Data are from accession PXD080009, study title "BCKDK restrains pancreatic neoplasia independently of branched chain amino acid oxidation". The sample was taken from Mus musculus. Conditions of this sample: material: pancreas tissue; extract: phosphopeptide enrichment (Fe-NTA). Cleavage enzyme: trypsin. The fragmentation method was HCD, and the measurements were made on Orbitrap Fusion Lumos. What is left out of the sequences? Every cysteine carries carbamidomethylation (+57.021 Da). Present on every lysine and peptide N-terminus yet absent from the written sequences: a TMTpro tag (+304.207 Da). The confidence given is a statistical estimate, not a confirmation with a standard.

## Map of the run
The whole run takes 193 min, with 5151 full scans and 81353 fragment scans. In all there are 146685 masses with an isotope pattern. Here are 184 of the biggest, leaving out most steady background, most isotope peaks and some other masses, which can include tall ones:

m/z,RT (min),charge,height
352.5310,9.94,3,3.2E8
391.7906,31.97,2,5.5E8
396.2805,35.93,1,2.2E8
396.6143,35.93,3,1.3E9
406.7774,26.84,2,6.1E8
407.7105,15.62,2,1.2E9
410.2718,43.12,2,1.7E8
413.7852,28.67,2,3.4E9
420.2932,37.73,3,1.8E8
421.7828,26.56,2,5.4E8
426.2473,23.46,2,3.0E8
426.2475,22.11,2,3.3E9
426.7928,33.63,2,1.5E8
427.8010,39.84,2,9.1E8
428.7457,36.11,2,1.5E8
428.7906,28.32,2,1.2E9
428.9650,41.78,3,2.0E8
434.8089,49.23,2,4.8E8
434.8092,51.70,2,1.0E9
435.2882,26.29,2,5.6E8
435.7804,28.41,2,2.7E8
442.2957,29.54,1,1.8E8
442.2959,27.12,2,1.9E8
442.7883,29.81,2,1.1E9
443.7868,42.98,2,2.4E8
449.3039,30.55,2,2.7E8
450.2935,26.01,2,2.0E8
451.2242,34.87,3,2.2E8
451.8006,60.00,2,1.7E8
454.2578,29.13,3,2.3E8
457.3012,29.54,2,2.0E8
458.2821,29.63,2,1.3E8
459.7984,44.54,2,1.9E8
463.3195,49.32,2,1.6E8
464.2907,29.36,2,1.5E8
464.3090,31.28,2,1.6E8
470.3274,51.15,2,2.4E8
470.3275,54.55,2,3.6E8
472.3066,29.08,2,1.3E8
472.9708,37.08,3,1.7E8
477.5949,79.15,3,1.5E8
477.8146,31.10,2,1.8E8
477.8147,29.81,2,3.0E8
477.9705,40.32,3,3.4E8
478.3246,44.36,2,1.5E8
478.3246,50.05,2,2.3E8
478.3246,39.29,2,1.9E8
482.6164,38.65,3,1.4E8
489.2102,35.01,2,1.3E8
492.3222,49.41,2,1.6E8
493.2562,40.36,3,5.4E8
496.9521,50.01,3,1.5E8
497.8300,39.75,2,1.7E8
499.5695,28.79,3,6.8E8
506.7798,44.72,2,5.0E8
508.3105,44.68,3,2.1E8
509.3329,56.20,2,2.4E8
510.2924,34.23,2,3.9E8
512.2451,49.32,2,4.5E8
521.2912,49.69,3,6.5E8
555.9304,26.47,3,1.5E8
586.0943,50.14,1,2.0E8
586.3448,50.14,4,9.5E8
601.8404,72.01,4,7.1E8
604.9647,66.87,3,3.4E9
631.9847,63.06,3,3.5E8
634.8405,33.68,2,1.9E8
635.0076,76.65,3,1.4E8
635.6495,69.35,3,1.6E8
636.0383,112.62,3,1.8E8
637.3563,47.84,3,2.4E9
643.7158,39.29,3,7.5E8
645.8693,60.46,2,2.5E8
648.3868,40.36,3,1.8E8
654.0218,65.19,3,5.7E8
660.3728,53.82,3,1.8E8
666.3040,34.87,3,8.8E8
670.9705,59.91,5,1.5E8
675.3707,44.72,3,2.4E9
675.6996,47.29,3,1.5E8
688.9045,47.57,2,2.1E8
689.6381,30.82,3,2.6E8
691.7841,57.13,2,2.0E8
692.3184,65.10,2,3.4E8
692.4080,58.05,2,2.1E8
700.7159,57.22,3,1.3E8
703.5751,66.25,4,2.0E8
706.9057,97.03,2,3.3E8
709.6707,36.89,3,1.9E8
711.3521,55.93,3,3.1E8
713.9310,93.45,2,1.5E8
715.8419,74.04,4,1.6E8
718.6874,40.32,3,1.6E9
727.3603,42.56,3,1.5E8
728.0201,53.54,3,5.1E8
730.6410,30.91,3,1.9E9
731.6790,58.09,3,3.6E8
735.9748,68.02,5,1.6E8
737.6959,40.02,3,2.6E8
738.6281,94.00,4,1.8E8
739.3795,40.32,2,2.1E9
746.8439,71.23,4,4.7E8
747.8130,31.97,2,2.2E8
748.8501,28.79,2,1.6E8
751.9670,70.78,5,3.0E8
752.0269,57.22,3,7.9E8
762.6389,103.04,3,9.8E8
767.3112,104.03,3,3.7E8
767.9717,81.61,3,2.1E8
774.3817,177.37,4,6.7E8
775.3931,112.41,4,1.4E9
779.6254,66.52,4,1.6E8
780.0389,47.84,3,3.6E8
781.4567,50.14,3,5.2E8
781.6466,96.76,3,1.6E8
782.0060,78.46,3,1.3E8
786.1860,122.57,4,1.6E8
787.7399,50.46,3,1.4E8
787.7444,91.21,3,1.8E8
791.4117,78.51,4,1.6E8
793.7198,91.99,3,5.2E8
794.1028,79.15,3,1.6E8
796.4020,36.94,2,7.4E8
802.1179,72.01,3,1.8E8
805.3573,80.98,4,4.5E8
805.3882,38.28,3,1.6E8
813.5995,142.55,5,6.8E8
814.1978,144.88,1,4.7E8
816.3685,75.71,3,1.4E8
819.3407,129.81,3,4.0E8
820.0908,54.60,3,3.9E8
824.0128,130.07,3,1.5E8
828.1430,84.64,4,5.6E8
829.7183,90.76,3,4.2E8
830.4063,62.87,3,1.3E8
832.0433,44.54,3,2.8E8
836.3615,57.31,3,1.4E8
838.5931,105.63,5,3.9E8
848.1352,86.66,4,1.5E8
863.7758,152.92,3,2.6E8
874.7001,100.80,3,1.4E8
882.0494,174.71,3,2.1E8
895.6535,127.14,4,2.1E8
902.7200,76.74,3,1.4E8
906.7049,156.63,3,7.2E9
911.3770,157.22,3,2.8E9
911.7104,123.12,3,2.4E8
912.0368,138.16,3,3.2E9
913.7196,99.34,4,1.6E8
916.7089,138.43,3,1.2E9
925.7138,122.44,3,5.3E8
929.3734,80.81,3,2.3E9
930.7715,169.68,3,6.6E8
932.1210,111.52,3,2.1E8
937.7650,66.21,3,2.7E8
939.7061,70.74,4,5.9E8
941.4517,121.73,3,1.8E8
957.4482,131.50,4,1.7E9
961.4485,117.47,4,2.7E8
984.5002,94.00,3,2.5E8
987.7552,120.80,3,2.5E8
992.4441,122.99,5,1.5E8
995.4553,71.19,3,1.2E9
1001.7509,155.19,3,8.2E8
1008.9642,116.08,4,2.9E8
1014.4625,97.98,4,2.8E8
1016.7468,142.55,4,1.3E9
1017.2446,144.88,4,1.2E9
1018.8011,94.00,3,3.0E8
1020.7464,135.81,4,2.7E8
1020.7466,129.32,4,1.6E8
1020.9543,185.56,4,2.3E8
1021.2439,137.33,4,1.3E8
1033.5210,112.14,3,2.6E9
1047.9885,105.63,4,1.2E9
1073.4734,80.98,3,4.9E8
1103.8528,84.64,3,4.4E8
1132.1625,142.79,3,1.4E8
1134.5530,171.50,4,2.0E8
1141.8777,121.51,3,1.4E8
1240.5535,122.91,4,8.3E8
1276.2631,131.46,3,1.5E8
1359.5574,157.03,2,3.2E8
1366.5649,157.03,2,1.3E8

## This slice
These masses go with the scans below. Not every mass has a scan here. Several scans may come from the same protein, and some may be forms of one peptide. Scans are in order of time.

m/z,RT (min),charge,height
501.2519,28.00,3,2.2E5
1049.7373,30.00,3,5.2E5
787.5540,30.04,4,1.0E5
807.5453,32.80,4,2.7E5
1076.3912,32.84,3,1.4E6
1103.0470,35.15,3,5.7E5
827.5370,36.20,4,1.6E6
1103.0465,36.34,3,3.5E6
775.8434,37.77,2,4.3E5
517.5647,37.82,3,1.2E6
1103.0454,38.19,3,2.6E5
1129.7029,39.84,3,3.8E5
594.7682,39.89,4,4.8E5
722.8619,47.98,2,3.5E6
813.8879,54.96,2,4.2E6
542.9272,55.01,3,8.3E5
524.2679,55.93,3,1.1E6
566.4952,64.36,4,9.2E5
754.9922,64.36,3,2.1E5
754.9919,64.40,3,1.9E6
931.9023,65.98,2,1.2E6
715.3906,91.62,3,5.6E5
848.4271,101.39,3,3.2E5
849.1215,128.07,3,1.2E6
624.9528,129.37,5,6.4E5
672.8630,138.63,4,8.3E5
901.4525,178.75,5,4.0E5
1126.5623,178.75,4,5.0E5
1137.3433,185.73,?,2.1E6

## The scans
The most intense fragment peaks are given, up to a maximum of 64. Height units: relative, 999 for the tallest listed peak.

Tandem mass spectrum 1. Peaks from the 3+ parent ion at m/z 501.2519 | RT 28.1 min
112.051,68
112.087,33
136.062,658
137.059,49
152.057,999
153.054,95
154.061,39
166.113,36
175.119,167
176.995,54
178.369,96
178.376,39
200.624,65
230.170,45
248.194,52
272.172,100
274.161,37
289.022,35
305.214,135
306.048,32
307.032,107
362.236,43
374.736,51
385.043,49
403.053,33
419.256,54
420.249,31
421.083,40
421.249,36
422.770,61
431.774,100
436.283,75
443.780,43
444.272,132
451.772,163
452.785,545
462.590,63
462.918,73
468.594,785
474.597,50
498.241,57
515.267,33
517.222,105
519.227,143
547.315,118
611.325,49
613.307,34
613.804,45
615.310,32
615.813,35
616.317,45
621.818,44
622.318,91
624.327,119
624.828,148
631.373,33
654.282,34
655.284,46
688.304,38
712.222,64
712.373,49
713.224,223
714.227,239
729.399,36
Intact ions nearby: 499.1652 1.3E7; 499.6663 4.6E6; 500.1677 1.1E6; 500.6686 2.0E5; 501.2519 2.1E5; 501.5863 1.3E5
Fragment matches: {"parent-H3PO4³⁺": 468.594, "y1": 175.119, "intact tag": 305.214, "b3": 547.315, "y3-H3PO4²⁺": 200.624, "b2": 419.256, "b1": 362.236, "y2²⁺": 166.113, "y6-H3PO4": 729.399, "imm. R-NH3": 112.087, "y4-H3PO4": 515.267}
What it could be: {"GGQQTLDS[Phospho]RR": "99%"}

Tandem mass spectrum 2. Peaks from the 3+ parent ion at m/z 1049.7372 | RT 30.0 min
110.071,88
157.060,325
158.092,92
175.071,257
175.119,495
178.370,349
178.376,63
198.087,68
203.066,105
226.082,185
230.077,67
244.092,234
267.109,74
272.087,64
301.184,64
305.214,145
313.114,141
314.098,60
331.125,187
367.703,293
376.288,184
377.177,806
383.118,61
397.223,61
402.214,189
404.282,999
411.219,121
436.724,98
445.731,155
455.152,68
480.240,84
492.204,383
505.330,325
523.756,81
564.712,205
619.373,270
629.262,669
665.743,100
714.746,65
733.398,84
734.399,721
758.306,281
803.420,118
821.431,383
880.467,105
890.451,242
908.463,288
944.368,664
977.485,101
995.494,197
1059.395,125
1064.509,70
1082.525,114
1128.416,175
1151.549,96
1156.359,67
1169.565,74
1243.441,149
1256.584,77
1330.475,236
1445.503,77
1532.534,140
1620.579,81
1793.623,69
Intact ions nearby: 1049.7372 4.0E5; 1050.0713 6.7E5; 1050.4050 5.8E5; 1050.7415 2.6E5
Fragment matches: {"b1": 404.282, "y3": 377.177, "b4": 734.399, "y5": 629.262, "y8": 944.368, "y1": 175.119, "y4": 492.204, "b5": 821.431, "internal-SS-H2O": 157.060, "b2": 505.330, "b6": 908.463, "y6": 758.306, "b3": 619.373, "internal-SS": 175.071, "b6-H2O": 890.451, "y12-H3PO4": 1330.475, "y10-H3PO4²⁺": 564.712, "b7": 995.494, "internal-TND": 331.125, "a1": 376.288, "y10-H3PO4": 1128.416, "y11-H3PO4": 1243.441, "intact tag": 305.214, "internal-TND-H2O": 313.114, "y14-H3PO4": 1532.534, "y9": 1059.395, "b5-H2O": 803.420, "b8": 1082.525, "a6": 880.467, "internal-DS": 203.066, "b7-H2O": 977.485, "y12-H3PO4²⁺": 665.743, "b9-H2O": 1151.549, "y1-NH3": 158.092, "imm. H": 110.071, "b10": 1256.584, "y13-H3PO4": 1445.503, "internal-EH": 267.109, "b9": 1169.565, "b8-H2O": 1064.509, "y17-H3PO4": 1793.623, "internal-HDSD": 455.152, "internal-ND": 230.077}
What it could be: {"VTNDSSSSSSSSSSDSDS[Phospho]DGEEHDSDR": "99%"}

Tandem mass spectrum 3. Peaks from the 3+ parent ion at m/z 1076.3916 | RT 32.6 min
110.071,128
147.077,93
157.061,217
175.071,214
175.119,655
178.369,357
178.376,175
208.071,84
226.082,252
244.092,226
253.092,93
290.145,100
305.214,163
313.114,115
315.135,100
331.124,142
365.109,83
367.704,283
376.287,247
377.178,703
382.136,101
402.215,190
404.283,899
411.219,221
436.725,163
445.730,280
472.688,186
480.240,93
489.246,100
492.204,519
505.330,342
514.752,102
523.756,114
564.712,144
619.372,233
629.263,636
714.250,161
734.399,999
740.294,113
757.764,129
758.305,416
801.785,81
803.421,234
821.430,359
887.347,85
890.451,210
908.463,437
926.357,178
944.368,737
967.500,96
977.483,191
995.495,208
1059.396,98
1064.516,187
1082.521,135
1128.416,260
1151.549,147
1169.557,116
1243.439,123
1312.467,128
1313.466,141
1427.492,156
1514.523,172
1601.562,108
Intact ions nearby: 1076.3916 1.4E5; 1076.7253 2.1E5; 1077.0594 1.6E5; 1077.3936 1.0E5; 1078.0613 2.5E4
Fragment matches: {"b4": 734.399, "b1": 404.283, "y8": 944.368, "y3": 377.178, "y1": 175.119, "y5": 629.263, "y4": 492.204, "b6": 908.463, "y6": 758.305, "b5": 821.430, "b2": 505.330, "y10-H3PO4": 1128.416, "a1": 376.287, "b5-H2O": 803.421, "b3": 619.372, "internal-SS-H2O": 157.061, "internal-SS": 175.071, "b6-H2O": 890.451, "b7": 995.495, "b7-H2O": 977.483, "b8-H2O": 1064.516, "y8²⁺": 472.688, "y8-H2O": 926.357, "intact tag": 305.214, "b9-H2O": 1151.549, "y10-H3PO4²⁺": 564.712, "internal-TND": 331.124, "b8": 1082.521, "imm. H": 110.071, "y11-H3PO4": 1243.439, "b9": 1169.557, "internal-TND-H2O": 313.114, "y6-H2O": 740.294, "internal-EHD": 382.136, "y5²⁺": 315.135, "y2": 290.145, "y9": 1059.396, "a7": 967.500, "internal-HD": 253.092, "internal-SS-CO": 147.077, "y7": 887.347}
What it could be: {"VTNDSSSSSSSSSSDS[Phospho]DS[Phospho]DGEEHDSDR": "35%", "VTNDSSSSSSSSSS[Phospho]DSDS[Phospho]DGEEHDSDR": "15%", "VTNDSSSSSSS[Phospho]SSSDSDS[Phospho]DGEEHDSDR": "15%", "VTNDSSSSSSSS[Phospho]SSDSDS[Phospho]DGEEHDSDR": "10%"}
The fragments leave the site open.

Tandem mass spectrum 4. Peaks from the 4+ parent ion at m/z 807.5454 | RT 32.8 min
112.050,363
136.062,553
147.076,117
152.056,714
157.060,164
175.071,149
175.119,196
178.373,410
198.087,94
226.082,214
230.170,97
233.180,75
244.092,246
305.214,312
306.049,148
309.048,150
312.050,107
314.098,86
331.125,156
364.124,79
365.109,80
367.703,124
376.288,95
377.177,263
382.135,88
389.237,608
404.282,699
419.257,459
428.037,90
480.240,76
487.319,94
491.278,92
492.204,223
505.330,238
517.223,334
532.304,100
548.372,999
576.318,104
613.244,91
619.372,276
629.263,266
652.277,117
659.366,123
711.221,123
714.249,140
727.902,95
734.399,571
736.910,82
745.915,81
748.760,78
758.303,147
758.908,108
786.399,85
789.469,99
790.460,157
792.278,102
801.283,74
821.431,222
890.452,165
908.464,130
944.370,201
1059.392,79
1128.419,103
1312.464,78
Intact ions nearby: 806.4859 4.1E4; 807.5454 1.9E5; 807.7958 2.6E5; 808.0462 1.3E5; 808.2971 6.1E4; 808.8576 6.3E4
Fragment matches: none
What it could be: unidentified

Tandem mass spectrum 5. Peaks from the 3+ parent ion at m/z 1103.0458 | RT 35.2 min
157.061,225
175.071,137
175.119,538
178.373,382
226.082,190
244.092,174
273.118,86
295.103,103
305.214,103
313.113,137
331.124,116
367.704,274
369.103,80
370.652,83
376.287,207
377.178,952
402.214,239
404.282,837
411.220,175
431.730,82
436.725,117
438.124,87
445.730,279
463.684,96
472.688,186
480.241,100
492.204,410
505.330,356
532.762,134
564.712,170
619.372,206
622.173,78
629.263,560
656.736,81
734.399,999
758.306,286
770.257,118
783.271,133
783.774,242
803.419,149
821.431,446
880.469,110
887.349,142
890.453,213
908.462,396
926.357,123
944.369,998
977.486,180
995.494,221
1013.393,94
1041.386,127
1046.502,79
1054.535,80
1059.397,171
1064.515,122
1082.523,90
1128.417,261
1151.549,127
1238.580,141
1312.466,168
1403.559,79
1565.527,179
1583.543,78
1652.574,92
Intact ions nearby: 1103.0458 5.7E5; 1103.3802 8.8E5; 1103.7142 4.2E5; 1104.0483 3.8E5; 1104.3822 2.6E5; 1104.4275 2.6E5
Fragment matches: {"b4": 734.399, "y8": 944.369, "y3": 377.178, "b1": 404.282, "y5": 629.263, "y1": 175.119, "b5": 821.431, "y4": 492.204, "b6": 908.462, "b2": 505.330, "y6": 758.306, "y10-H3PO4": 1128.417, "internal-SS-H2O": 157.061, "b7": 995.494, "b6-H2O": 890.453, "a1": 376.287, "b3": 619.372, "y8²⁺": 472.688, "b7-H2O": 977.486, "y9": 1059.397, "y10-H3PO4²⁺": 564.712, "b5-H2O": 803.419, "y7": 887.349, "b10-H3PO4": 1238.580, "internal-TND-H2O": 313.113, "internal-SS": 175.071, "y9-H2O": 1041.386, "b9-H2O": 1151.549, "y8-H2O": 926.357, "b8-H2O": 1064.515, "internal-TND": 331.124, "a6": 880.469, "intact tag": 305.214, "y8-H2O²⁺": 463.684, "b8": 1082.523, "y2-NH3": 273.118, "y6-H2O²⁺": 370.652, "a8": 1054.535}
What it could be: {"VTNDSSSSSS[Phospho]SSSSDS[Phospho]DS[Phospho]DGEEHDSDR": "15%", "VTNDSSSSSS[Phospho]SSSS[Phospho]DSDS[Phospho]DGEEHDSDR": "15%", "VTNDSSSSS[Phospho]SSSSSDS[Phospho]DS[Phospho]DGEEHDSDR": "10%", "VTNDSSSSSS[Phospho]SS[Phospho]SSDSDS[Phospho]DGEEHDSDR": "10%"}
The fragments leave the site open.

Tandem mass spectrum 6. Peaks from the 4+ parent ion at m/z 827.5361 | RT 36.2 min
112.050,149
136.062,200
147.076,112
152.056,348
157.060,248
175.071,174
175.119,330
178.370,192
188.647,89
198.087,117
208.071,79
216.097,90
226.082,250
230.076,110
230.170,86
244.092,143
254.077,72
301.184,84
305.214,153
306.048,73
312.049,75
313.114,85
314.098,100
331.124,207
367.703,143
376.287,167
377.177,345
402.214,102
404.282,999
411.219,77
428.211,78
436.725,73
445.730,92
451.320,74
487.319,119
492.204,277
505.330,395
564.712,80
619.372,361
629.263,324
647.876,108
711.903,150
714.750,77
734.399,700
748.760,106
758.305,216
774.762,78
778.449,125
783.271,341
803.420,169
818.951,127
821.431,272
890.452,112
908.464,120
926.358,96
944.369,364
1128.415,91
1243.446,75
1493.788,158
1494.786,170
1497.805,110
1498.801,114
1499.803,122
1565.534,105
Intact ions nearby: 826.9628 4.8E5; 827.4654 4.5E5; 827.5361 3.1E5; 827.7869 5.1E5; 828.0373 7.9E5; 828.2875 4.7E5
Fragment matches: {"b1": 404.282, "b4": 734.399, "b2": 505.330, "y8": 944.369, "b3": 619.372, "y3": 377.177, "y1": 175.119, "y5": 629.263, "y4": 492.204, "b5": 821.431, "internal-SS-H2O": 157.060, "y6": 758.305, "internal-TND": 331.124, "internal-SS": 175.071, "b5-H2O": 803.420, "a1": 376.287, "intact tag": 305.214, "b6": 908.464, "b2-H2O": 487.319, "internal-TN-H2O": 198.087, "internal-SS-CO": 147.076, "b6-H2O": 890.452, "internal-ND": 230.076, "y8-H2O": 926.358, "y10-H3PO4": 1128.415, "internal-TN": 216.097, "internal-TND-H2O": 313.114, "y10-H3PO4²⁺": 564.712, "y11-H3PO4": 1243.446}
What it could be: {"VTNDSSSS[Phospho]S[Phospho]SSSSSDSDS[Phospho]DGEEHDSDR": "35%", "VTNDSSSS[Phospho]SS[Phospho]SSSSDSDS[Phospho]DGEEHDSDR": "30%", "VTNDSSSSS[Phospho]S[Phospho]SSSSDSDS[Phospho]DGEEHDSDR": "30%"}
The fragments leave the site open.

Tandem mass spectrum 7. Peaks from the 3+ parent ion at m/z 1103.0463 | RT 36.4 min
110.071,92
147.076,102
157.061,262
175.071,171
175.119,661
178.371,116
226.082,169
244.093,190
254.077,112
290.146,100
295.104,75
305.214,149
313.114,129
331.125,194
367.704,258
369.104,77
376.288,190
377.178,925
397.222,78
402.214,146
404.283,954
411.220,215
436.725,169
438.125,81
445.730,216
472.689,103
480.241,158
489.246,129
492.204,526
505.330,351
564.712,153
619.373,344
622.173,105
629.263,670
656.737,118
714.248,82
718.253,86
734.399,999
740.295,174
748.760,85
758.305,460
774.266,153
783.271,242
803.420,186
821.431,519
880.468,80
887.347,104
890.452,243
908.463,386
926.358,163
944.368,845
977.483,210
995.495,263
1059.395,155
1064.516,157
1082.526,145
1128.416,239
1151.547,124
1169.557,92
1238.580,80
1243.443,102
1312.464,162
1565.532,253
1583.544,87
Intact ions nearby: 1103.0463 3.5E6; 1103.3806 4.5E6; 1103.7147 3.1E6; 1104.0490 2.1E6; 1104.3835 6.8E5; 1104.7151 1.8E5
Fragment matches: {"b4": 734.399, "b1": 404.283, "y3": 377.178, "y8": 944.368, "y5": 629.263, "y1": 175.119, "y4": 492.204, "b5": 821.431, "y6": 758.305, "b6": 908.463, "b2": 505.330, "b3": 619.373, "b7": 995.495, "internal-SS-H2O": 157.061, "b6-H2O": 890.452, "y10-H3PO4": 1128.416, "b7-H2O": 977.483, "internal-TND": 331.125, "a1": 376.288, "b5-H2O": 803.420, "y6-H2O": 740.295, "internal-SS": 175.071, "y8-H2O": 926.358, "b8-H2O": 1064.516, "y9": 1059.395, "y10-H3PO4²⁺": 564.712, "intact tag": 305.214, "b8": 1082.526, "internal-TND-H2O": 313.114, "b9-H2O": 1151.547, "y7": 887.347, "y8²⁺": 472.689, "internal-SS-CO": 147.076, "y11-H3PO4": 1243.443, "y2": 290.146, "b9": 1169.557, "imm. H": 110.071, "b10-H2O": 1238.580, "a6": 880.468}
What it could be: {"VTNDSSSSSSSSSS[Phospho]DS[Phospho]DS[Phospho]DGEEHDSDR": "40%", "VTNDSSSSSSSSS[Phospho]SDS[Phospho]DS[Phospho]DGEEHDSDR": "35%", "VTNDSSSSSSSSS[Phospho]S[Phospho]DSDS[Phospho]DGEEHDSDR": "20%"}
The fragments leave the site open.

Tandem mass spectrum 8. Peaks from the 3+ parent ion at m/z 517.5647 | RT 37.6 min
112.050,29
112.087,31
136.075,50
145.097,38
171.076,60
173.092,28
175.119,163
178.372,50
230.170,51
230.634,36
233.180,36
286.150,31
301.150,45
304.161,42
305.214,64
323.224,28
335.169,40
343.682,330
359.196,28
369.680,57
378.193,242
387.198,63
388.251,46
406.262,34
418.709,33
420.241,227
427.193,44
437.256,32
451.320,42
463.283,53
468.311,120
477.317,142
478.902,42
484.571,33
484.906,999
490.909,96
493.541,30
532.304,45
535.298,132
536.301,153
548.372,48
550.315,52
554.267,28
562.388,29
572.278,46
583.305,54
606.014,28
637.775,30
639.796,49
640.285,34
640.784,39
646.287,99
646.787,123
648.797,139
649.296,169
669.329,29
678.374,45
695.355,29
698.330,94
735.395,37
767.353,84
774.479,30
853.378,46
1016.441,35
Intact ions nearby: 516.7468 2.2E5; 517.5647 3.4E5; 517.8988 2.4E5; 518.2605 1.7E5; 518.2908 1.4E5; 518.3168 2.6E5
Fragment matches: {"parent-H3PO4³⁺": 484.906, "y5²⁺": 343.682, "y6-H3PO4²⁺": 378.193, "b1": 420.241, "y1": 175.119, "b3": 698.330, "b4-H3PO4": 767.353, "intact tag": 305.214, "b2": 583.305, "imm. Y": 136.075, "b8-H3PO4²⁺": 639.796, "y4-NH3": 572.278, "y2": 304.161, "y5-NH3²⁺": 335.169, "y3²⁺": 230.634, "y2-H2O": 286.150, "imm. R-NH3": 112.087, "y5-NH3": 669.329}
What it could be: {"DYDS[Phospho]PERER": "99%"}

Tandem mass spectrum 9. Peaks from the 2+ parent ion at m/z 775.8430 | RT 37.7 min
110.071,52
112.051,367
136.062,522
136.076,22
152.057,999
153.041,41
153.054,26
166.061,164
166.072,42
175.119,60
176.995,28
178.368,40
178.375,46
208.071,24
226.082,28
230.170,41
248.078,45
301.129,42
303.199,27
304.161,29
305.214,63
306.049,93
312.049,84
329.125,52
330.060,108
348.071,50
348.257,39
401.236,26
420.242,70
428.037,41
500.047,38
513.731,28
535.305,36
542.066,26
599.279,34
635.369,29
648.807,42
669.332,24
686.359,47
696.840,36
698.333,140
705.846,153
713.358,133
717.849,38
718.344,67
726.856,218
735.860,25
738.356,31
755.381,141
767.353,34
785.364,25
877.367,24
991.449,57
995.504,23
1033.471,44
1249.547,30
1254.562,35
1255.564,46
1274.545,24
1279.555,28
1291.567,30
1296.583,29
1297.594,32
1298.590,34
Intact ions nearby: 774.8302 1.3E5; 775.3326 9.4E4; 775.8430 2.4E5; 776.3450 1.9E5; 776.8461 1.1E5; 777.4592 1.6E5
Same neutral mass as scan 8, in a different charge state and at about the same time. Recurring here: that scan's b1, b3, y1 and y2.
Fragment matches: {"parent-H3PO4²⁺": 726.856, "y6-H3PO4": 755.381, "b3": 698.333, "b1": 420.242, "intact tag": 305.214, "y1": 175.119, "y5": 686.359, "y8-H3PO4": 1033.471, "b4-H3PO4": 767.353, "y2": 304.161, "y5-NH3": 669.332, "imm. Y": 136.076}
What it could be: {"DYDS[Phospho]PERER": "99%"}

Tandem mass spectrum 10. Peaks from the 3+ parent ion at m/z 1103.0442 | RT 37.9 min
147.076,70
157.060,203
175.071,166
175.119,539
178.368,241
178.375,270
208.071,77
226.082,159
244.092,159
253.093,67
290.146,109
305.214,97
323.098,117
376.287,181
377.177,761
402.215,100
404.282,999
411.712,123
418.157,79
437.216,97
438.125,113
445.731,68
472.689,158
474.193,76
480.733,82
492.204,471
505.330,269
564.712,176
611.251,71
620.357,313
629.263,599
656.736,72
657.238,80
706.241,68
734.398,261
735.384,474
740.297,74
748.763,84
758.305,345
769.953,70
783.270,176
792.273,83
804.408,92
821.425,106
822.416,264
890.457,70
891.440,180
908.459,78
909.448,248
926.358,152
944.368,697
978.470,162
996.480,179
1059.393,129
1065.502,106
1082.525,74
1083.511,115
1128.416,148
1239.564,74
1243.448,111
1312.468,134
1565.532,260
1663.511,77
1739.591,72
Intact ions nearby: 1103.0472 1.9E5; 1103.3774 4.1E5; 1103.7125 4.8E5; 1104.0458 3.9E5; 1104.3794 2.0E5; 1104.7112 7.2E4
Fragment matches: {"b1": 404.282, "y3": 377.177, "y8": 944.368, "y5": 629.263, "y1": 175.119, "y4": 492.204, "y6": 758.305, "b2": 505.330, "b4": 734.398, "internal-SS-H2O": 157.060, "a1": 376.287, "b6-NH3": 891.440, "y10-H3PO4²⁺": 564.712, "internal-SS": 175.071, "b7-NH3": 978.470, "y8²⁺": 472.689, "y8-H2O": 926.358, "y10-H3PO4": 1128.416, "b9-NH3": 1312.468, "y9": 1059.393, "y11-H3PO4": 1243.448, "y2": 290.146, "b5": 821.425, "intact tag": 305.214, "b5-NH3": 804.408, "internal-TNDS": 418.157, "b6": 908.459, "y4-H2O": 474.193, "y6-H2O": 740.297, "y5-H2O": 611.251, "internal-SS-CO": 147.076, "b6-H2O": 890.457, "internal-HD": 253.093}
What it could be: {"VTNDSSSS[Phospho]S[Phospho]SSSSSDSDS[Phospho]DGEEHDSDR": "40%", "VTNDSSS[Phospho]S[Phospho]SSSSSSDSDS[Phospho]DGEEHDSDR": "30%", "VTNDSSS[Phospho]SS[Phospho]SSSSSDSDS[Phospho]DGEEHDSDR": "25%"}
The fragments leave the site open.

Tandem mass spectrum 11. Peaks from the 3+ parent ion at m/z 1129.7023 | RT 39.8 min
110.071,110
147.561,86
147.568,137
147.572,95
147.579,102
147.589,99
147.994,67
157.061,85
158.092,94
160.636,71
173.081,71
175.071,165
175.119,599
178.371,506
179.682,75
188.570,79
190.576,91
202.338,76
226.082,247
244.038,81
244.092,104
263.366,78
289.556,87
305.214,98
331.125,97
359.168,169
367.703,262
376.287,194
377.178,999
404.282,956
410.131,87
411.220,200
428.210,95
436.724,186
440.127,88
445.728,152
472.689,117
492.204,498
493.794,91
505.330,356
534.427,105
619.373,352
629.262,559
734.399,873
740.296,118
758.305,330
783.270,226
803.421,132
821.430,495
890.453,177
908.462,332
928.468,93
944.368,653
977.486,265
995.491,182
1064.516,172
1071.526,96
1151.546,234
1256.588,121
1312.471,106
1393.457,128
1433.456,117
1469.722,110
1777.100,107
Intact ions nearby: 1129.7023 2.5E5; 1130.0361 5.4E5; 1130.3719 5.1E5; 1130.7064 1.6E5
Fragment matches: {"y3": 377.178, "b1": 404.282, "b4": 734.399, "y8": 944.368, "y1": 175.119, "y5": 629.262, "y4": 492.204, "b5": 821.430, "b2": 505.330, "b3": 619.373, "b6": 908.462, "y6": 758.305, "b7-H2O": 977.486, "b9-H2O": 1151.546, "a1": 376.287, "b7": 995.491, "b6-H2O": 890.453, "b8-H2O": 1064.516, "y3-H2O": 359.168, "internal-SS": 175.071, "b5-H2O": 803.421, "b10": 1256.588, "y6-H2O": 740.296, "y8²⁺": 472.689, "imm. H": 110.071, "intact tag": 305.214, "internal-TND": 331.125, "y1-NH3": 158.092, "internal-SS-H2O": 157.061}
What it could be: {"VTNDSSSSSSSS[Phospho]S[Phospho]S[Phospho]DS[Phospho]DSDGEEHDSDR": "15%", "VTNDSSSSSSS[Phospho]SS[Phospho]S[Phospho]DS[Phospho]DSDGEEHDSDR": "10%", "VTNDSSSSSSSS[Phospho]S[Phospho]S[Phospho]DSDS[Phospho]DGEEHDSDR": "10%", "VTNDSSSSSSS[Phospho]S[Phospho]SS[Phospho]DS[Phospho]DSDGEEHDSDR": "10%"}
The fragments leave the site open.

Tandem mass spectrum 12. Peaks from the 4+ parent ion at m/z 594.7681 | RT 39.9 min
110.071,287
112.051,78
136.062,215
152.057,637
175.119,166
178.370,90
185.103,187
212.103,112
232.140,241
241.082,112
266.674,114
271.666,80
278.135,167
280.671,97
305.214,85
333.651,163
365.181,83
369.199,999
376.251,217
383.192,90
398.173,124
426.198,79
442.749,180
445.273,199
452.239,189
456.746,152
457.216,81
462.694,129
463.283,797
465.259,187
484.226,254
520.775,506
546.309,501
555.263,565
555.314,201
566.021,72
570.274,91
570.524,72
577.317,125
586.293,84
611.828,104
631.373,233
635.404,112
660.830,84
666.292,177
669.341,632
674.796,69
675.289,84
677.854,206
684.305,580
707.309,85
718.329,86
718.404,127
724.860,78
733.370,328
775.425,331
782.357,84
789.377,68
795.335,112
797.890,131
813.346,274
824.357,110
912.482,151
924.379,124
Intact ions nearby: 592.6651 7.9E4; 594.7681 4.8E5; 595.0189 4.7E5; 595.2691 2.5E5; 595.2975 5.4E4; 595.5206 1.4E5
Fragment matches: {"y3": 369.199, "b2": 463.283, "b11-H3PO4²⁺": 669.341, "y6": 684.305, "y5": 555.263, "b8²⁺": 520.775, "b6": 775.425, "b12-H3PO4²⁺": 733.370, "imm. H": 110.071, "y7": 813.346, "y4": 484.226, "y2": 232.140, "b4": 631.373, "b1": 376.251, "b2-H2O": 445.273, "y3²⁺": 185.103, "y6-H2O": 666.292, "y5²⁺": 278.135, "y1": 175.119, "y6-H2O²⁺": 333.651, "b7²⁺": 456.746, "b7": 912.482, "b13-H3PO4²⁺": 797.890, "y8-NH3²⁺": 462.694, "b5": 718.404, "b9²⁺": 577.317, "y7-H2O²⁺": 398.173, "y8-NH3": 924.379, "y7-H2O": 795.335, "y15-H3PO4²⁺": 824.357, "b10-H3PO4²⁺": 611.828, "parent-H3PO4⁴⁺": 570.274, "b11²⁺": 718.329, "intact tag": 305.214, "b12²⁺": 782.357, "parent-H3PO4⁴⁺ iso1": 570.524}
What it could be: {"ASPASGHQLS[Phospho]DQEEADHGR": "99%"}

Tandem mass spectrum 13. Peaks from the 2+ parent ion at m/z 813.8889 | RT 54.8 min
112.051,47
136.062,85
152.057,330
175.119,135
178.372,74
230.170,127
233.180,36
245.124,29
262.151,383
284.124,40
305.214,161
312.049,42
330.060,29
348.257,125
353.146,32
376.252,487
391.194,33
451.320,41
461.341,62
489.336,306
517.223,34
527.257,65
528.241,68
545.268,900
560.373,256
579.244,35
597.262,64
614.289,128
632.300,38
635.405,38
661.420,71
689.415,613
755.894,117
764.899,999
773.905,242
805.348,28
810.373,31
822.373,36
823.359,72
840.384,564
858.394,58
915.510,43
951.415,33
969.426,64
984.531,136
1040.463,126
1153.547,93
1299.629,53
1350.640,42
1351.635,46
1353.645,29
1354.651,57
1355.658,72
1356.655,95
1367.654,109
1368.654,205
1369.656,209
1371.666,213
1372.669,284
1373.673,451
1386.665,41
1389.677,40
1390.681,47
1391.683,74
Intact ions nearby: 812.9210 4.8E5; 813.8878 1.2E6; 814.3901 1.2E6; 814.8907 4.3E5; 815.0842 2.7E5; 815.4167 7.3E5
Fragment matches: {"parent-H3PO4²⁺": 764.899, "y5": 545.268, "b4": 689.415, "y8-H3PO4": 840.384, "b1": 376.252, "y2": 262.151, "b2": 489.336, "b3": 560.373, "intact tag": 305.214, "b7-H3PO4": 984.531, "y1": 175.119, "y6-H3PO4": 614.289, "y10-H3PO4": 1040.463, "a1": 348.257, "y11-H3PO4": 1153.547, "a4": 661.420, "y5-NH3": 528.241, "y5-H2O": 527.257, "y9-H3PO4": 969.426, "a2": 461.341, "b6": 915.510, "internal-PGE": 284.124, "y3": 391.194, "y2-NH3": 245.124}
What it could be: {"AIAEPES[Phospho]PGESR": "99%"}

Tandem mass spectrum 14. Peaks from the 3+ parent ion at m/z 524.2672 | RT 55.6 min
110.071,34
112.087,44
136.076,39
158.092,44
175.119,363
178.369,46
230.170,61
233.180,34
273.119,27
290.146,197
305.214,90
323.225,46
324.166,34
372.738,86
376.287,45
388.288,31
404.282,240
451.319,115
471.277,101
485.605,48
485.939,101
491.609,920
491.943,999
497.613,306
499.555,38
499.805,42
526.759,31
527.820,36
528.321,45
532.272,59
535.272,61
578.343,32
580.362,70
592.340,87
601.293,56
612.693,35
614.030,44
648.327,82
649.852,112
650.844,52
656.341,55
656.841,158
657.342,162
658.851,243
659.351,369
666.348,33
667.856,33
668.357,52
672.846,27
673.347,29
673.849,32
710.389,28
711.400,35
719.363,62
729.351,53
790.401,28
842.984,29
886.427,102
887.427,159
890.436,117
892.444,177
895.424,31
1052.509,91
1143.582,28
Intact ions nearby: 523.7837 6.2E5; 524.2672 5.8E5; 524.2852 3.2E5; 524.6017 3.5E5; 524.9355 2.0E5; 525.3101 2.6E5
Fragment matches: {"parent-H3PO4³⁺ iso1": 491.943, "parent-H3PO4³⁺": 491.609, "y1": 175.119, "b1": 404.282, "y2": 290.146, "b9-H3PO4²⁺": 649.852, "b6-H3PO4²⁺": 471.277, "intact tag": 305.214, "b8-H3PO4²⁺": 592.340, "b4²⁺": 372.738, "y9-H3PO4²⁺": 535.272, "y4": 532.272, "y5-H3PO4": 601.293, "y6-H3PO4": 729.351, "b7-H3PO4²⁺ iso1": 528.321, "a1": 376.287, "imm. R-NH3": 112.087, "y1-NH3": 158.092, "b7-H3PO4²⁺": 527.820, "y2-NH3": 273.119}
What it could be: {"VPSRQS[Phospho]LEDR": "98%"}

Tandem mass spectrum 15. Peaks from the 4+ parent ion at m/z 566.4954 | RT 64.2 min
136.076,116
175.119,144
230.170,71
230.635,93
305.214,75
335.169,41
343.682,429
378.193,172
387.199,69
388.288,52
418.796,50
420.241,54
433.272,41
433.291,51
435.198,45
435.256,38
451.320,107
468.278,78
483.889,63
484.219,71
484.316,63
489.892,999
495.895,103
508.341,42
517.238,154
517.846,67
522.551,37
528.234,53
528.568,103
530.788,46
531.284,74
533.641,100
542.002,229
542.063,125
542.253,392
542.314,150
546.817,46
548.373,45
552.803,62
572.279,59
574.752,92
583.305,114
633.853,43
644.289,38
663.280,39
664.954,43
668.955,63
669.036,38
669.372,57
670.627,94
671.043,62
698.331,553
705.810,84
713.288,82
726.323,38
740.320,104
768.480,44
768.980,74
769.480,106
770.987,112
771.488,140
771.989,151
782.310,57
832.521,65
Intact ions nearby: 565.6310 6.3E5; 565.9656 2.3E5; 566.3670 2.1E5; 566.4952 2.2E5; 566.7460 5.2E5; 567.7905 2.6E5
Against scan 8, the neutral mass is about 712.28 Da heavier. Shared peaks include that scan's y1, y3²⁺ and y5²⁺.
Fragment matches: {"b3": 698.331, "y5²⁺": 343.682, "parent-H3PO4⁴⁺ iso1": 542.253, "parent-H3PO4⁴⁺": 542.002, "y6-H3PO4²⁺": 378.193, "y8-H3PO4²⁺": 517.238, "y1": 175.119, "imm. Y": 136.076, "b2": 583.305, "b9-H3PO4²⁺": 740.320, "y3²⁺": 230.635, "y9-H3PO4²⁺": 574.752, "b8²⁺": 705.810, "b1": 468.278, "intact tag": 305.214, "y4-NH3": 572.279, "internal-DYR": 435.198, "y5-NH3²⁺": 335.169, "y11³⁺": 522.551}
What it could be: {"YDDYRDYDS[Phospho]PERER": "99%"}

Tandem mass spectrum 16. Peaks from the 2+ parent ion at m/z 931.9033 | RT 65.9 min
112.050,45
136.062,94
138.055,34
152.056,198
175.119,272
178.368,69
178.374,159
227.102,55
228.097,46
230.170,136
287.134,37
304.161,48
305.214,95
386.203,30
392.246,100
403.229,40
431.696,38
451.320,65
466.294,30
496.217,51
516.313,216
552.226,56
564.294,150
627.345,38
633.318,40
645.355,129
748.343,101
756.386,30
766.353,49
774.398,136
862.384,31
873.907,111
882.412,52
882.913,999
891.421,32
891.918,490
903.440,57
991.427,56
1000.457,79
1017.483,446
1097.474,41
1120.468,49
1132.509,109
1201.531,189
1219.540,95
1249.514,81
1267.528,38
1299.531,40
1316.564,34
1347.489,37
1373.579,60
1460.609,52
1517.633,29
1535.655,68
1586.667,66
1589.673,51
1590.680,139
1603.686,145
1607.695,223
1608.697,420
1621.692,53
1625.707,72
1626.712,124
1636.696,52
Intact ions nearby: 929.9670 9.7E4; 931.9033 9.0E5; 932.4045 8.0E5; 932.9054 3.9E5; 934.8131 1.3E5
Fragment matches: {"parent-H3PO4²⁺": 882.913, "y8": 1017.483, "y1": 175.119, "y4": 516.313, "y10-H3PO4": 1201.531, "b3": 564.294, "y6": 774.398, "y5": 645.355, "y9": 1132.509, "b5-H3PO4": 748.343, "b1": 392.246, "intact tag": 305.214, "b9-H3PO4": 1249.514, "y8-NH3": 1000.457, "y12-H3PO4": 1373.579, "y7": 903.440, "b7-H3PO4": 991.427, "b8-H3PO4": 1120.468, "y2": 304.161, "y3": 403.229, "b4-H3PO4": 633.318, "y5-H2O": 627.345, "y2-NH3": 287.134, "b9": 1347.489, "y11-H3PO4": 1316.564, "b6-H3PO4": 862.384, "y3-NH3": 386.203, "y6-H2O": 756.386}
What it could be: {"SGDS[Phospho]DNEEELVER": "99%"}

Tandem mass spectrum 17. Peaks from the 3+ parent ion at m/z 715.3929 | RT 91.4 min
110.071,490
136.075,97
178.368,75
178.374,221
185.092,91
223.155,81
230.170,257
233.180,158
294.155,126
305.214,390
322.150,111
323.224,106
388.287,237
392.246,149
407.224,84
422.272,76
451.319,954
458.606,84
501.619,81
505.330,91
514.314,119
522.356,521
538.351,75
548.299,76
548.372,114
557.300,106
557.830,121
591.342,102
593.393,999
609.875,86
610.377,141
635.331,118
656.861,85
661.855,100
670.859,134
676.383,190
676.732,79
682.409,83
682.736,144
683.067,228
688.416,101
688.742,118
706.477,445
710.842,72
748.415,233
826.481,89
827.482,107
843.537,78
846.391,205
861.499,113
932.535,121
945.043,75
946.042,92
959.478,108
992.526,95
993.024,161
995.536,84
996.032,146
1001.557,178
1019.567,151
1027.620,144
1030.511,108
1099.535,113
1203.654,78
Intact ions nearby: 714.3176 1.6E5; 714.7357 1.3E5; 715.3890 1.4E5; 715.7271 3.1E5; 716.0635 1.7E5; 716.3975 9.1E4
Fragment matches: {"y3": 593.393, "y1": 451.319, "y2": 522.356, "imm. H": 110.071, "y4": 706.477, "intact tag": 305.214, "b5-H3PO4": 748.415, "parent-H3PO4³⁺ iso1": 683.067, "b5": 846.391, "b8-H3PO4": 1019.567, "b1": 392.246, "parent-H3PO4³⁺": 682.736, "y7": 1027.620, "b11-H3PO4²⁺": 670.859, "b7-H3PO4": 932.535, "y8²⁺": 557.830, "y7²⁺": 514.314, "b4-H3PO4": 635.331, "b6-H3PO4": 861.499, "b8-H2O": 1099.535, "internal-PSH": 322.150, "b7": 1030.511, "b6": 959.478, "internal-SP": 185.092, "y2-NH3": 505.330, "y5": 843.537, "b10-H3PO4": 1203.654, "y5²⁺": 422.272, "b3-H3PO4": 548.299, "b11-H2O²⁺": 710.842}
What it could be: {"SSS[Phospho]SLLASPSHIAAK": "50%", "SS[Phospho]SSLLASPSHIAAK": "25%", "SSSS[Phospho]LLASPSHIAAK": "20%"}
The fragments leave the site open.

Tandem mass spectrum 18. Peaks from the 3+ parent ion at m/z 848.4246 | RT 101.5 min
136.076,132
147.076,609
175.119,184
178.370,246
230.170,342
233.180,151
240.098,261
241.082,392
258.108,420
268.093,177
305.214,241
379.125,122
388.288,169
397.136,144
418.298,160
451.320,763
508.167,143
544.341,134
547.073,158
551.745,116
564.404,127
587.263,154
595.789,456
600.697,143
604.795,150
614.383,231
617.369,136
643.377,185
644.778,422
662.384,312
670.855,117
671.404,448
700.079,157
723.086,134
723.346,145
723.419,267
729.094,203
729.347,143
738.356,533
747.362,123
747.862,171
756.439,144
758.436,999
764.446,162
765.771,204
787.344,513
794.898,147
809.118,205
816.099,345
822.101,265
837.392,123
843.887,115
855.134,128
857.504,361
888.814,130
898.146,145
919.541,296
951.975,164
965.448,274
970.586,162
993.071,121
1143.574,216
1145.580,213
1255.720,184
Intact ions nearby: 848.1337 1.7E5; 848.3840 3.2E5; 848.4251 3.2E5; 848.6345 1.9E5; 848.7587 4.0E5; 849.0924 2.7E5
Fragment matches: {"y4": 758.436, "y1": 451.320, "b13-H3PO4²⁺": 738.356, "b13²⁺": 787.344, "b10-H3PO4²⁺": 595.789, "y3": 671.404, "b10²⁺": 644.778, "y5": 857.504, "b17²⁺": 965.448, "intact tag": 305.214, "y2": 614.383, "y9": 1255.720, "y6": 970.586, "b9²⁺": 587.263, "b14-H3PO4²⁺": 794.898, "b3-H3PO4": 617.369, "imm. Y": 136.076, "b8²⁺": 551.745, "b14²⁺": 843.887}
What it could be: {"RSS[Phospho]GGGSEAN[Deamidated]GLDLVSGYK": "90%"}

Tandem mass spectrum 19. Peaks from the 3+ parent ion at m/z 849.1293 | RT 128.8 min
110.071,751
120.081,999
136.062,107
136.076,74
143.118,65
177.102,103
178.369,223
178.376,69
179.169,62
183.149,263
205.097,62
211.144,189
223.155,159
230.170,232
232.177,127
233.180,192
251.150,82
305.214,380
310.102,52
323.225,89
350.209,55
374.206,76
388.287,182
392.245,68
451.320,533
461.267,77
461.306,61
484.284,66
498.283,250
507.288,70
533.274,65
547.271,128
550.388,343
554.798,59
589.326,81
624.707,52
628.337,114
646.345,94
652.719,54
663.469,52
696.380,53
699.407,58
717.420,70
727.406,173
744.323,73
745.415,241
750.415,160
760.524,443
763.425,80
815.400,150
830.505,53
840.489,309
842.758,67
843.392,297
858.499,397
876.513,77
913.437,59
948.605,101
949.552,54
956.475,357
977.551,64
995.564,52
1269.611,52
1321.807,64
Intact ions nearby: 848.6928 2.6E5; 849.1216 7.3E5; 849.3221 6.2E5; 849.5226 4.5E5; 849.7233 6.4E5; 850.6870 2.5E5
Fragment matches: {"imm. H": 110.071, "y1": 451.320, "y4": 760.524, "b6-H3PO4": 858.499, "intact tag": 305.214, "b6": 956.475, "y2": 550.388, "b5": 843.392, "internal-PL-CO": 183.149, "b7-H3PO4²⁺": 498.283, "b5-H3PO4": 745.415, "internal-PL": 211.144, "internal-LH-CO": 223.155, "a5": 815.400, "b7²⁺": 547.271, "y6": 948.605, "b4-H3PO4": 646.345, "internal-LH": 251.150, "b3-H3PO4": 589.326, "b2-H3PO4": 461.267, "internal-PLY": 374.206, "imm. Y": 136.076, "b4": 744.323, "b1": 392.245, "y9": 1321.807, "b7-H3PO4": 995.564, "y3": 663.469}
What it could be: {"SS[Phospho]QGVLHMPLYTSPIVK": "95%"}

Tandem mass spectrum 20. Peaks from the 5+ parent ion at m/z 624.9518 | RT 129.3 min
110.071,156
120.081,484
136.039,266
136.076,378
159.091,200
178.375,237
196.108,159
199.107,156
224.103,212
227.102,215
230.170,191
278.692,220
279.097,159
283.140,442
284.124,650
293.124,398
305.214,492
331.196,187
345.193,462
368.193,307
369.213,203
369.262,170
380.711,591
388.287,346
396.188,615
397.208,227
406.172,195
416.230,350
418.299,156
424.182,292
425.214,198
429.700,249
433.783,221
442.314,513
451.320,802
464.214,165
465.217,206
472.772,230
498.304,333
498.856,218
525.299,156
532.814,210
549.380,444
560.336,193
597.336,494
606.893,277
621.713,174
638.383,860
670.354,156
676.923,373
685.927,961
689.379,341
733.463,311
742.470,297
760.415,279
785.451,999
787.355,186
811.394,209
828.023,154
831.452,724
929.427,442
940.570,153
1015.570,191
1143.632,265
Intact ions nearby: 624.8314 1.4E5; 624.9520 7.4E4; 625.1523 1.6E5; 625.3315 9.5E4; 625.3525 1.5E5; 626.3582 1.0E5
Fragment matches: {"y7²⁺": 685.927, "y1": 451.320, "b6-H3PO4": 831.452, "internal-PEG": 284.124, "y2²⁺": 442.314, "intact tag": 305.214, "y4²⁺": 549.380, "b6": 929.427, "y7-H2O²⁺": 676.923, "b4-H3PO4": 689.379, "y8-H2O²⁺": 733.463, "y8²⁺": 742.470, "b5-H3PO4": 760.415, "y5²⁺": 606.893, "b9-H3PO4": 1143.632, "internal-PEGL": 397.208, "y3²⁺": 498.856, "b3-H3PO4": 560.336, "b8-H3PO4": 1015.570, "b4": 787.355, "y12²⁺": 940.570}
What it could be: {"S[Phospho]VSEAALAQPEGLLGTDTLKK": "50%", "SVS[Phospho]EAALAQPEGLLGTDTLKK": "45%"}
The fragments leave the site open.

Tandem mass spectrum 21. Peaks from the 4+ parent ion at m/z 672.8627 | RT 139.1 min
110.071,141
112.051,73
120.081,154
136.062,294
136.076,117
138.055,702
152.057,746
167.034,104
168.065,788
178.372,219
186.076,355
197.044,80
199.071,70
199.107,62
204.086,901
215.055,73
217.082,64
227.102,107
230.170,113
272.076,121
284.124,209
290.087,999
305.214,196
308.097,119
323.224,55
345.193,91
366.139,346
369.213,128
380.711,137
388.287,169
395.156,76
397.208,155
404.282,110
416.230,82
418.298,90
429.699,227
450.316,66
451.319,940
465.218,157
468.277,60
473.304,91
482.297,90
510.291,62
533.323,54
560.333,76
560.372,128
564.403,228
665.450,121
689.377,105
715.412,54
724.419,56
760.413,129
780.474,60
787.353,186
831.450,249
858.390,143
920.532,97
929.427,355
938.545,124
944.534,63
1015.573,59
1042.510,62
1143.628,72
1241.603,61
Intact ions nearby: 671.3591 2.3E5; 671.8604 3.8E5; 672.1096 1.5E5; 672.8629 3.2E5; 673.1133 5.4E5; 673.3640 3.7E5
Fragment matches: {"y1": 451.319, "b6": 929.427, "b6-H3PO4": 831.450, "y2": 564.403, "internal-PEG": 284.124, "intact tag": 305.214, "b4": 787.353, "internal-PEGL": 397.208, "b5": 858.390, "b5-H3PO4": 760.413, "y6": 938.545, "y3": 665.450, "b4-H3PO4": 689.377, "y6-H2O": 920.532, "b2-H2O": 473.304, "b3-H3PO4": 560.333, "b9-H3PO4": 1143.628, "b7-H3PO4": 944.534, "b7": 1042.510, "internal-PEGLL": 510.291, "b9": 1241.603, "y4": 780.474, "b8-H3PO4": 1015.573, "y11²⁺": 724.419, "y11-H2O²⁺": 715.412}
What it could be: {"SVS[Phospho]EAALAQPEGLLGTDTLK": "65%", "S[Phospho]VSEAALAQPEGLLGTDTLK": "35%"}
The fragments leave the site open.

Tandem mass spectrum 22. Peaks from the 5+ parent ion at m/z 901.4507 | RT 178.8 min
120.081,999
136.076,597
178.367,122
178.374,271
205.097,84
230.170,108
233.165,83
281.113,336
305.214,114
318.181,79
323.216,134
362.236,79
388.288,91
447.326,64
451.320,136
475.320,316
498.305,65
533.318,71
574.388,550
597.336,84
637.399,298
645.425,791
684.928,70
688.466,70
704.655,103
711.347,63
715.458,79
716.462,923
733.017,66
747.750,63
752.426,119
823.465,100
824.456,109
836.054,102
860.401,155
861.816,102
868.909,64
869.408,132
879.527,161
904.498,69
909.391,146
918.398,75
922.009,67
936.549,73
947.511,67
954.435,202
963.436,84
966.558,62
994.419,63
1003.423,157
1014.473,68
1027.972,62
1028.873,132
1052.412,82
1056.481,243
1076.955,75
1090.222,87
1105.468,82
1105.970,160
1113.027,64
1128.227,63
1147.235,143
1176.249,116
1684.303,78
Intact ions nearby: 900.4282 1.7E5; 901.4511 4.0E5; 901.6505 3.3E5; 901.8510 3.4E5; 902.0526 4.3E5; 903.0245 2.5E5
Fragment matches: {"b5": 716.462, "b4": 645.425, "imm. Y": 136.076, "b3": 574.388, "b2": 475.320, "y2": 637.399, "b6": 879.527, "y1": 451.320, "y3": 752.426, "intact tag": 305.214, "y4": 823.465, "b1": 362.236, "y5": 936.549, "a5": 688.466, "y6²⁺": 684.928, "y17³⁺": 904.498, "y10²⁺": 922.009, "y18³⁺": 947.511, "internal-LVER": 498.305, "a2": 447.326, "y13³⁺": 747.750, "b7": 966.558}
What it could be: {"GLVAAYSGDS[Phospho]DNEEELVERLESEEEKLADWK": "85%", "GLVAAYS[Phospho]GDSDNEEELVERLESEEEKLADWK": "5%", "GLVAAYSGDSDNEEELVERLES[Phospho]EEEKLADWK": "5%"}
The fragments leave the site open.

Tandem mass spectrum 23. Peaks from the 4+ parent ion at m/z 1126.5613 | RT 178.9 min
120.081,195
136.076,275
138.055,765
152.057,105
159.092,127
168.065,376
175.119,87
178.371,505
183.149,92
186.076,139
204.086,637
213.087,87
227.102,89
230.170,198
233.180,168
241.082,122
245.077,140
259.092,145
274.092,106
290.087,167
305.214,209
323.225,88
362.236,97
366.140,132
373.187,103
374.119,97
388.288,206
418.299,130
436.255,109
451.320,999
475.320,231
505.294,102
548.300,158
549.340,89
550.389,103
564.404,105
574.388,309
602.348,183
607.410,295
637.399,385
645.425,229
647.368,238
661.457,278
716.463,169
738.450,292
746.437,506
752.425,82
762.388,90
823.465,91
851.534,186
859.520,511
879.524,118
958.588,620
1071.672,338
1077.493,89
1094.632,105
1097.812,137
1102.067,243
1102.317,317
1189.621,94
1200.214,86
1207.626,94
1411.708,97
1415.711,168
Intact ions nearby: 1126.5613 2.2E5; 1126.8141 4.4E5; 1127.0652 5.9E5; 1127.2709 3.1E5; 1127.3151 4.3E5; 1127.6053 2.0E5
Same neutral mass as scan 22, at another charge and at about the same time. A modification may sit on another residue here, which would move the fragments between the two sites. Shared peaks include that scan's b3, b4, b5, b6, y1, y2, y3 and y4.
Fragment matches: {"y1": 451.320, "y2": 637.399, "parent-H3PO4⁴⁺ iso1": 1102.317, "b3": 574.388, "imm. Y": 136.076, "parent-H3PO4⁴⁺": 1102.067, "b2": 475.320, "b4": 645.425, "intact tag": 305.214, "b5": 716.463, "imm. W": 159.092, "b6": 879.524, "b1": 362.236, "b10-H3PO4": 1207.626, "y4": 823.465, "y3": 752.425}
What it could be: {"GLVAAYS[Phospho]GDSDNEEELVERLESEEEKLADWK": "55%", "GLVAAYSGDS[Phospho]DNEEELVERLESEEEKLADWK": "25%", "GLVAAYSGDSDNEEELVERLES[Phospho]EEEKLADWK": "10%"}
The fragments leave the site open.
Probably co-isolated: AGDVVLVIPFQNPEEQDEGWLMGVK [z=3] - b3 548.300, y2 550.389, y3 607.410, b4 647.368, y4 738.450, b5 746.437, y5 851.534, b6 859.520, b7 958.588, b8 1071.672, y7 1094.632

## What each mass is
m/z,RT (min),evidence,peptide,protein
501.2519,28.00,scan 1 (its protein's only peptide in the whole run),GGQQTLDS[Phospho]RR,Dsc2 (rests on one peptide)
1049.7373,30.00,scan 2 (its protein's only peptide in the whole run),VTNDSSSSSSSSSSDSDS[Phospho]DGEEHDSDR,Ndufv3 (rests on one peptide)
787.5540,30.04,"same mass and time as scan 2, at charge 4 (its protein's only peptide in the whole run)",VTNDSSSSSSSSSSDSDS[Phospho]DGEEHDSDR,Ndufv3 (rests on one peptide)
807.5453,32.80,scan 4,not assigned,-
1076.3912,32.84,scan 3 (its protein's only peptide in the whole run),VTNDSSSSSSSSSSDS[Phospho]DS[Phospho]DGEEHDSDR (only a guess),"Ndufv3, if the peptide is right (rests on one peptide)"
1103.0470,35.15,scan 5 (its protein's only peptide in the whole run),VTNDSSSSSS[Phospho]SSSSDS[Phospho]DS[Phospho]DGEEHDSDR (only a guess),"Ndufv3, if the peptide is right (rests on one peptide)"
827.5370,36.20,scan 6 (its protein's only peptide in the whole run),VTNDSSSS[Phospho]S[Phospho]SSSSSDSDS[Phospho]DGEEHDSDR (site uncertain),Ndufv3 (rests on one peptide)
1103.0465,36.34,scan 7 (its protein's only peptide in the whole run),VTNDSSSSSSSSSS[Phospho]DS[Phospho]DS[Phospho]DGEEHDSDR (site uncertain),Ndufv3 (rests on one peptide)
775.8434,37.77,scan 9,DYDS[Phospho]PERER,Rbm5
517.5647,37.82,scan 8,DYDS[Phospho]PERER,Rbm5
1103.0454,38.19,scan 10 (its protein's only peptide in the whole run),VTNDSSSS[Phospho]S[Phospho]SSSSSDSDS[Phospho]DGEEHDSDR (site uncertain),Ndufv3 (rests on one peptide)
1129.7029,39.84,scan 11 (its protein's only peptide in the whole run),VTNDSSSSSSSS[Phospho]S[Phospho]S[Phospho]DS[Phospho]DSDGEEHDSDR (only a guess),"Ndufv3, if the peptide is right (rests on one peptide)"
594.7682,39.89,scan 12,ASPASGHQLS[Phospho]DQEEADHGR,Tjp3
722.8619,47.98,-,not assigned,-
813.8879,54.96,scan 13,AIAEPES[Phospho]PGESR,Tjp3
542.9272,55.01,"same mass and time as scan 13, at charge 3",AIAEPES[Phospho]PGESR,Tjp3
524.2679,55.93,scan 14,VPSRQS[Phospho]LEDR,Tjp3
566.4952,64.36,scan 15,YDDYRDYDS[Phospho]PERER,Rbm5
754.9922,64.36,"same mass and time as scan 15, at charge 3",YDDYRDYDS[Phospho]PERER,Rbm5
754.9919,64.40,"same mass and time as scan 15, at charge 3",YDDYRDYDS[Phospho]PERER,Rbm5
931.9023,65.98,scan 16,SGDS[Phospho]DNEEELVER,Rbm5
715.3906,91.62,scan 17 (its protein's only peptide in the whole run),SSS[Phospho]SLLASPSHIAAK (site uncertain),Esyt2 (rests on one peptide)
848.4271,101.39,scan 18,RSS[Phospho]GGGSEAN[Deamidated]GLDLVSGYK,Tjp3
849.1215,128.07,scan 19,SS[Phospho]QGVLHMPLYTSPIVK,Lipe
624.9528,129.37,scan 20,S[Phospho]VSEAALAQPEGLLGTDTLKK (site uncertain),Lipe
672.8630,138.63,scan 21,SVS[Phospho]EAALAQPEGLLGTDTLK (site uncertain),Lipe
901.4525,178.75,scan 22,GLVAAYSGDS[Phospho]DNEEELVERLESEEEKLADWK (site uncertain),Rbm5
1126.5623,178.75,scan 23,GLVAAYS[Phospho]GDSDNEEELVERLESEEEKLADWK (site uncertain),Rbm5
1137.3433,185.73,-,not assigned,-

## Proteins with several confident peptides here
- Scans 8, 9, 15, 16, 22 and 23: 4 peptides of RNA-binding protein 5 (Rbm5, Q91YE7). These scans cover residues 51-64 and 615-645 of its 815 residues.
- Scans 12, 13, 14 and 18: 4 peptides of Tight junction protein ZO-3 (Tjp3, Q9QXY1). These scans cover residues 102-120, 155-173, 337-348 and 354-363 of its 905 residues.
- Scans 19, 20 and 21: 3 peptides of Hormone-sensitive lipase (Lipe, P54310). These scans cover residues 557-577 and 650-666 of its 759 residues.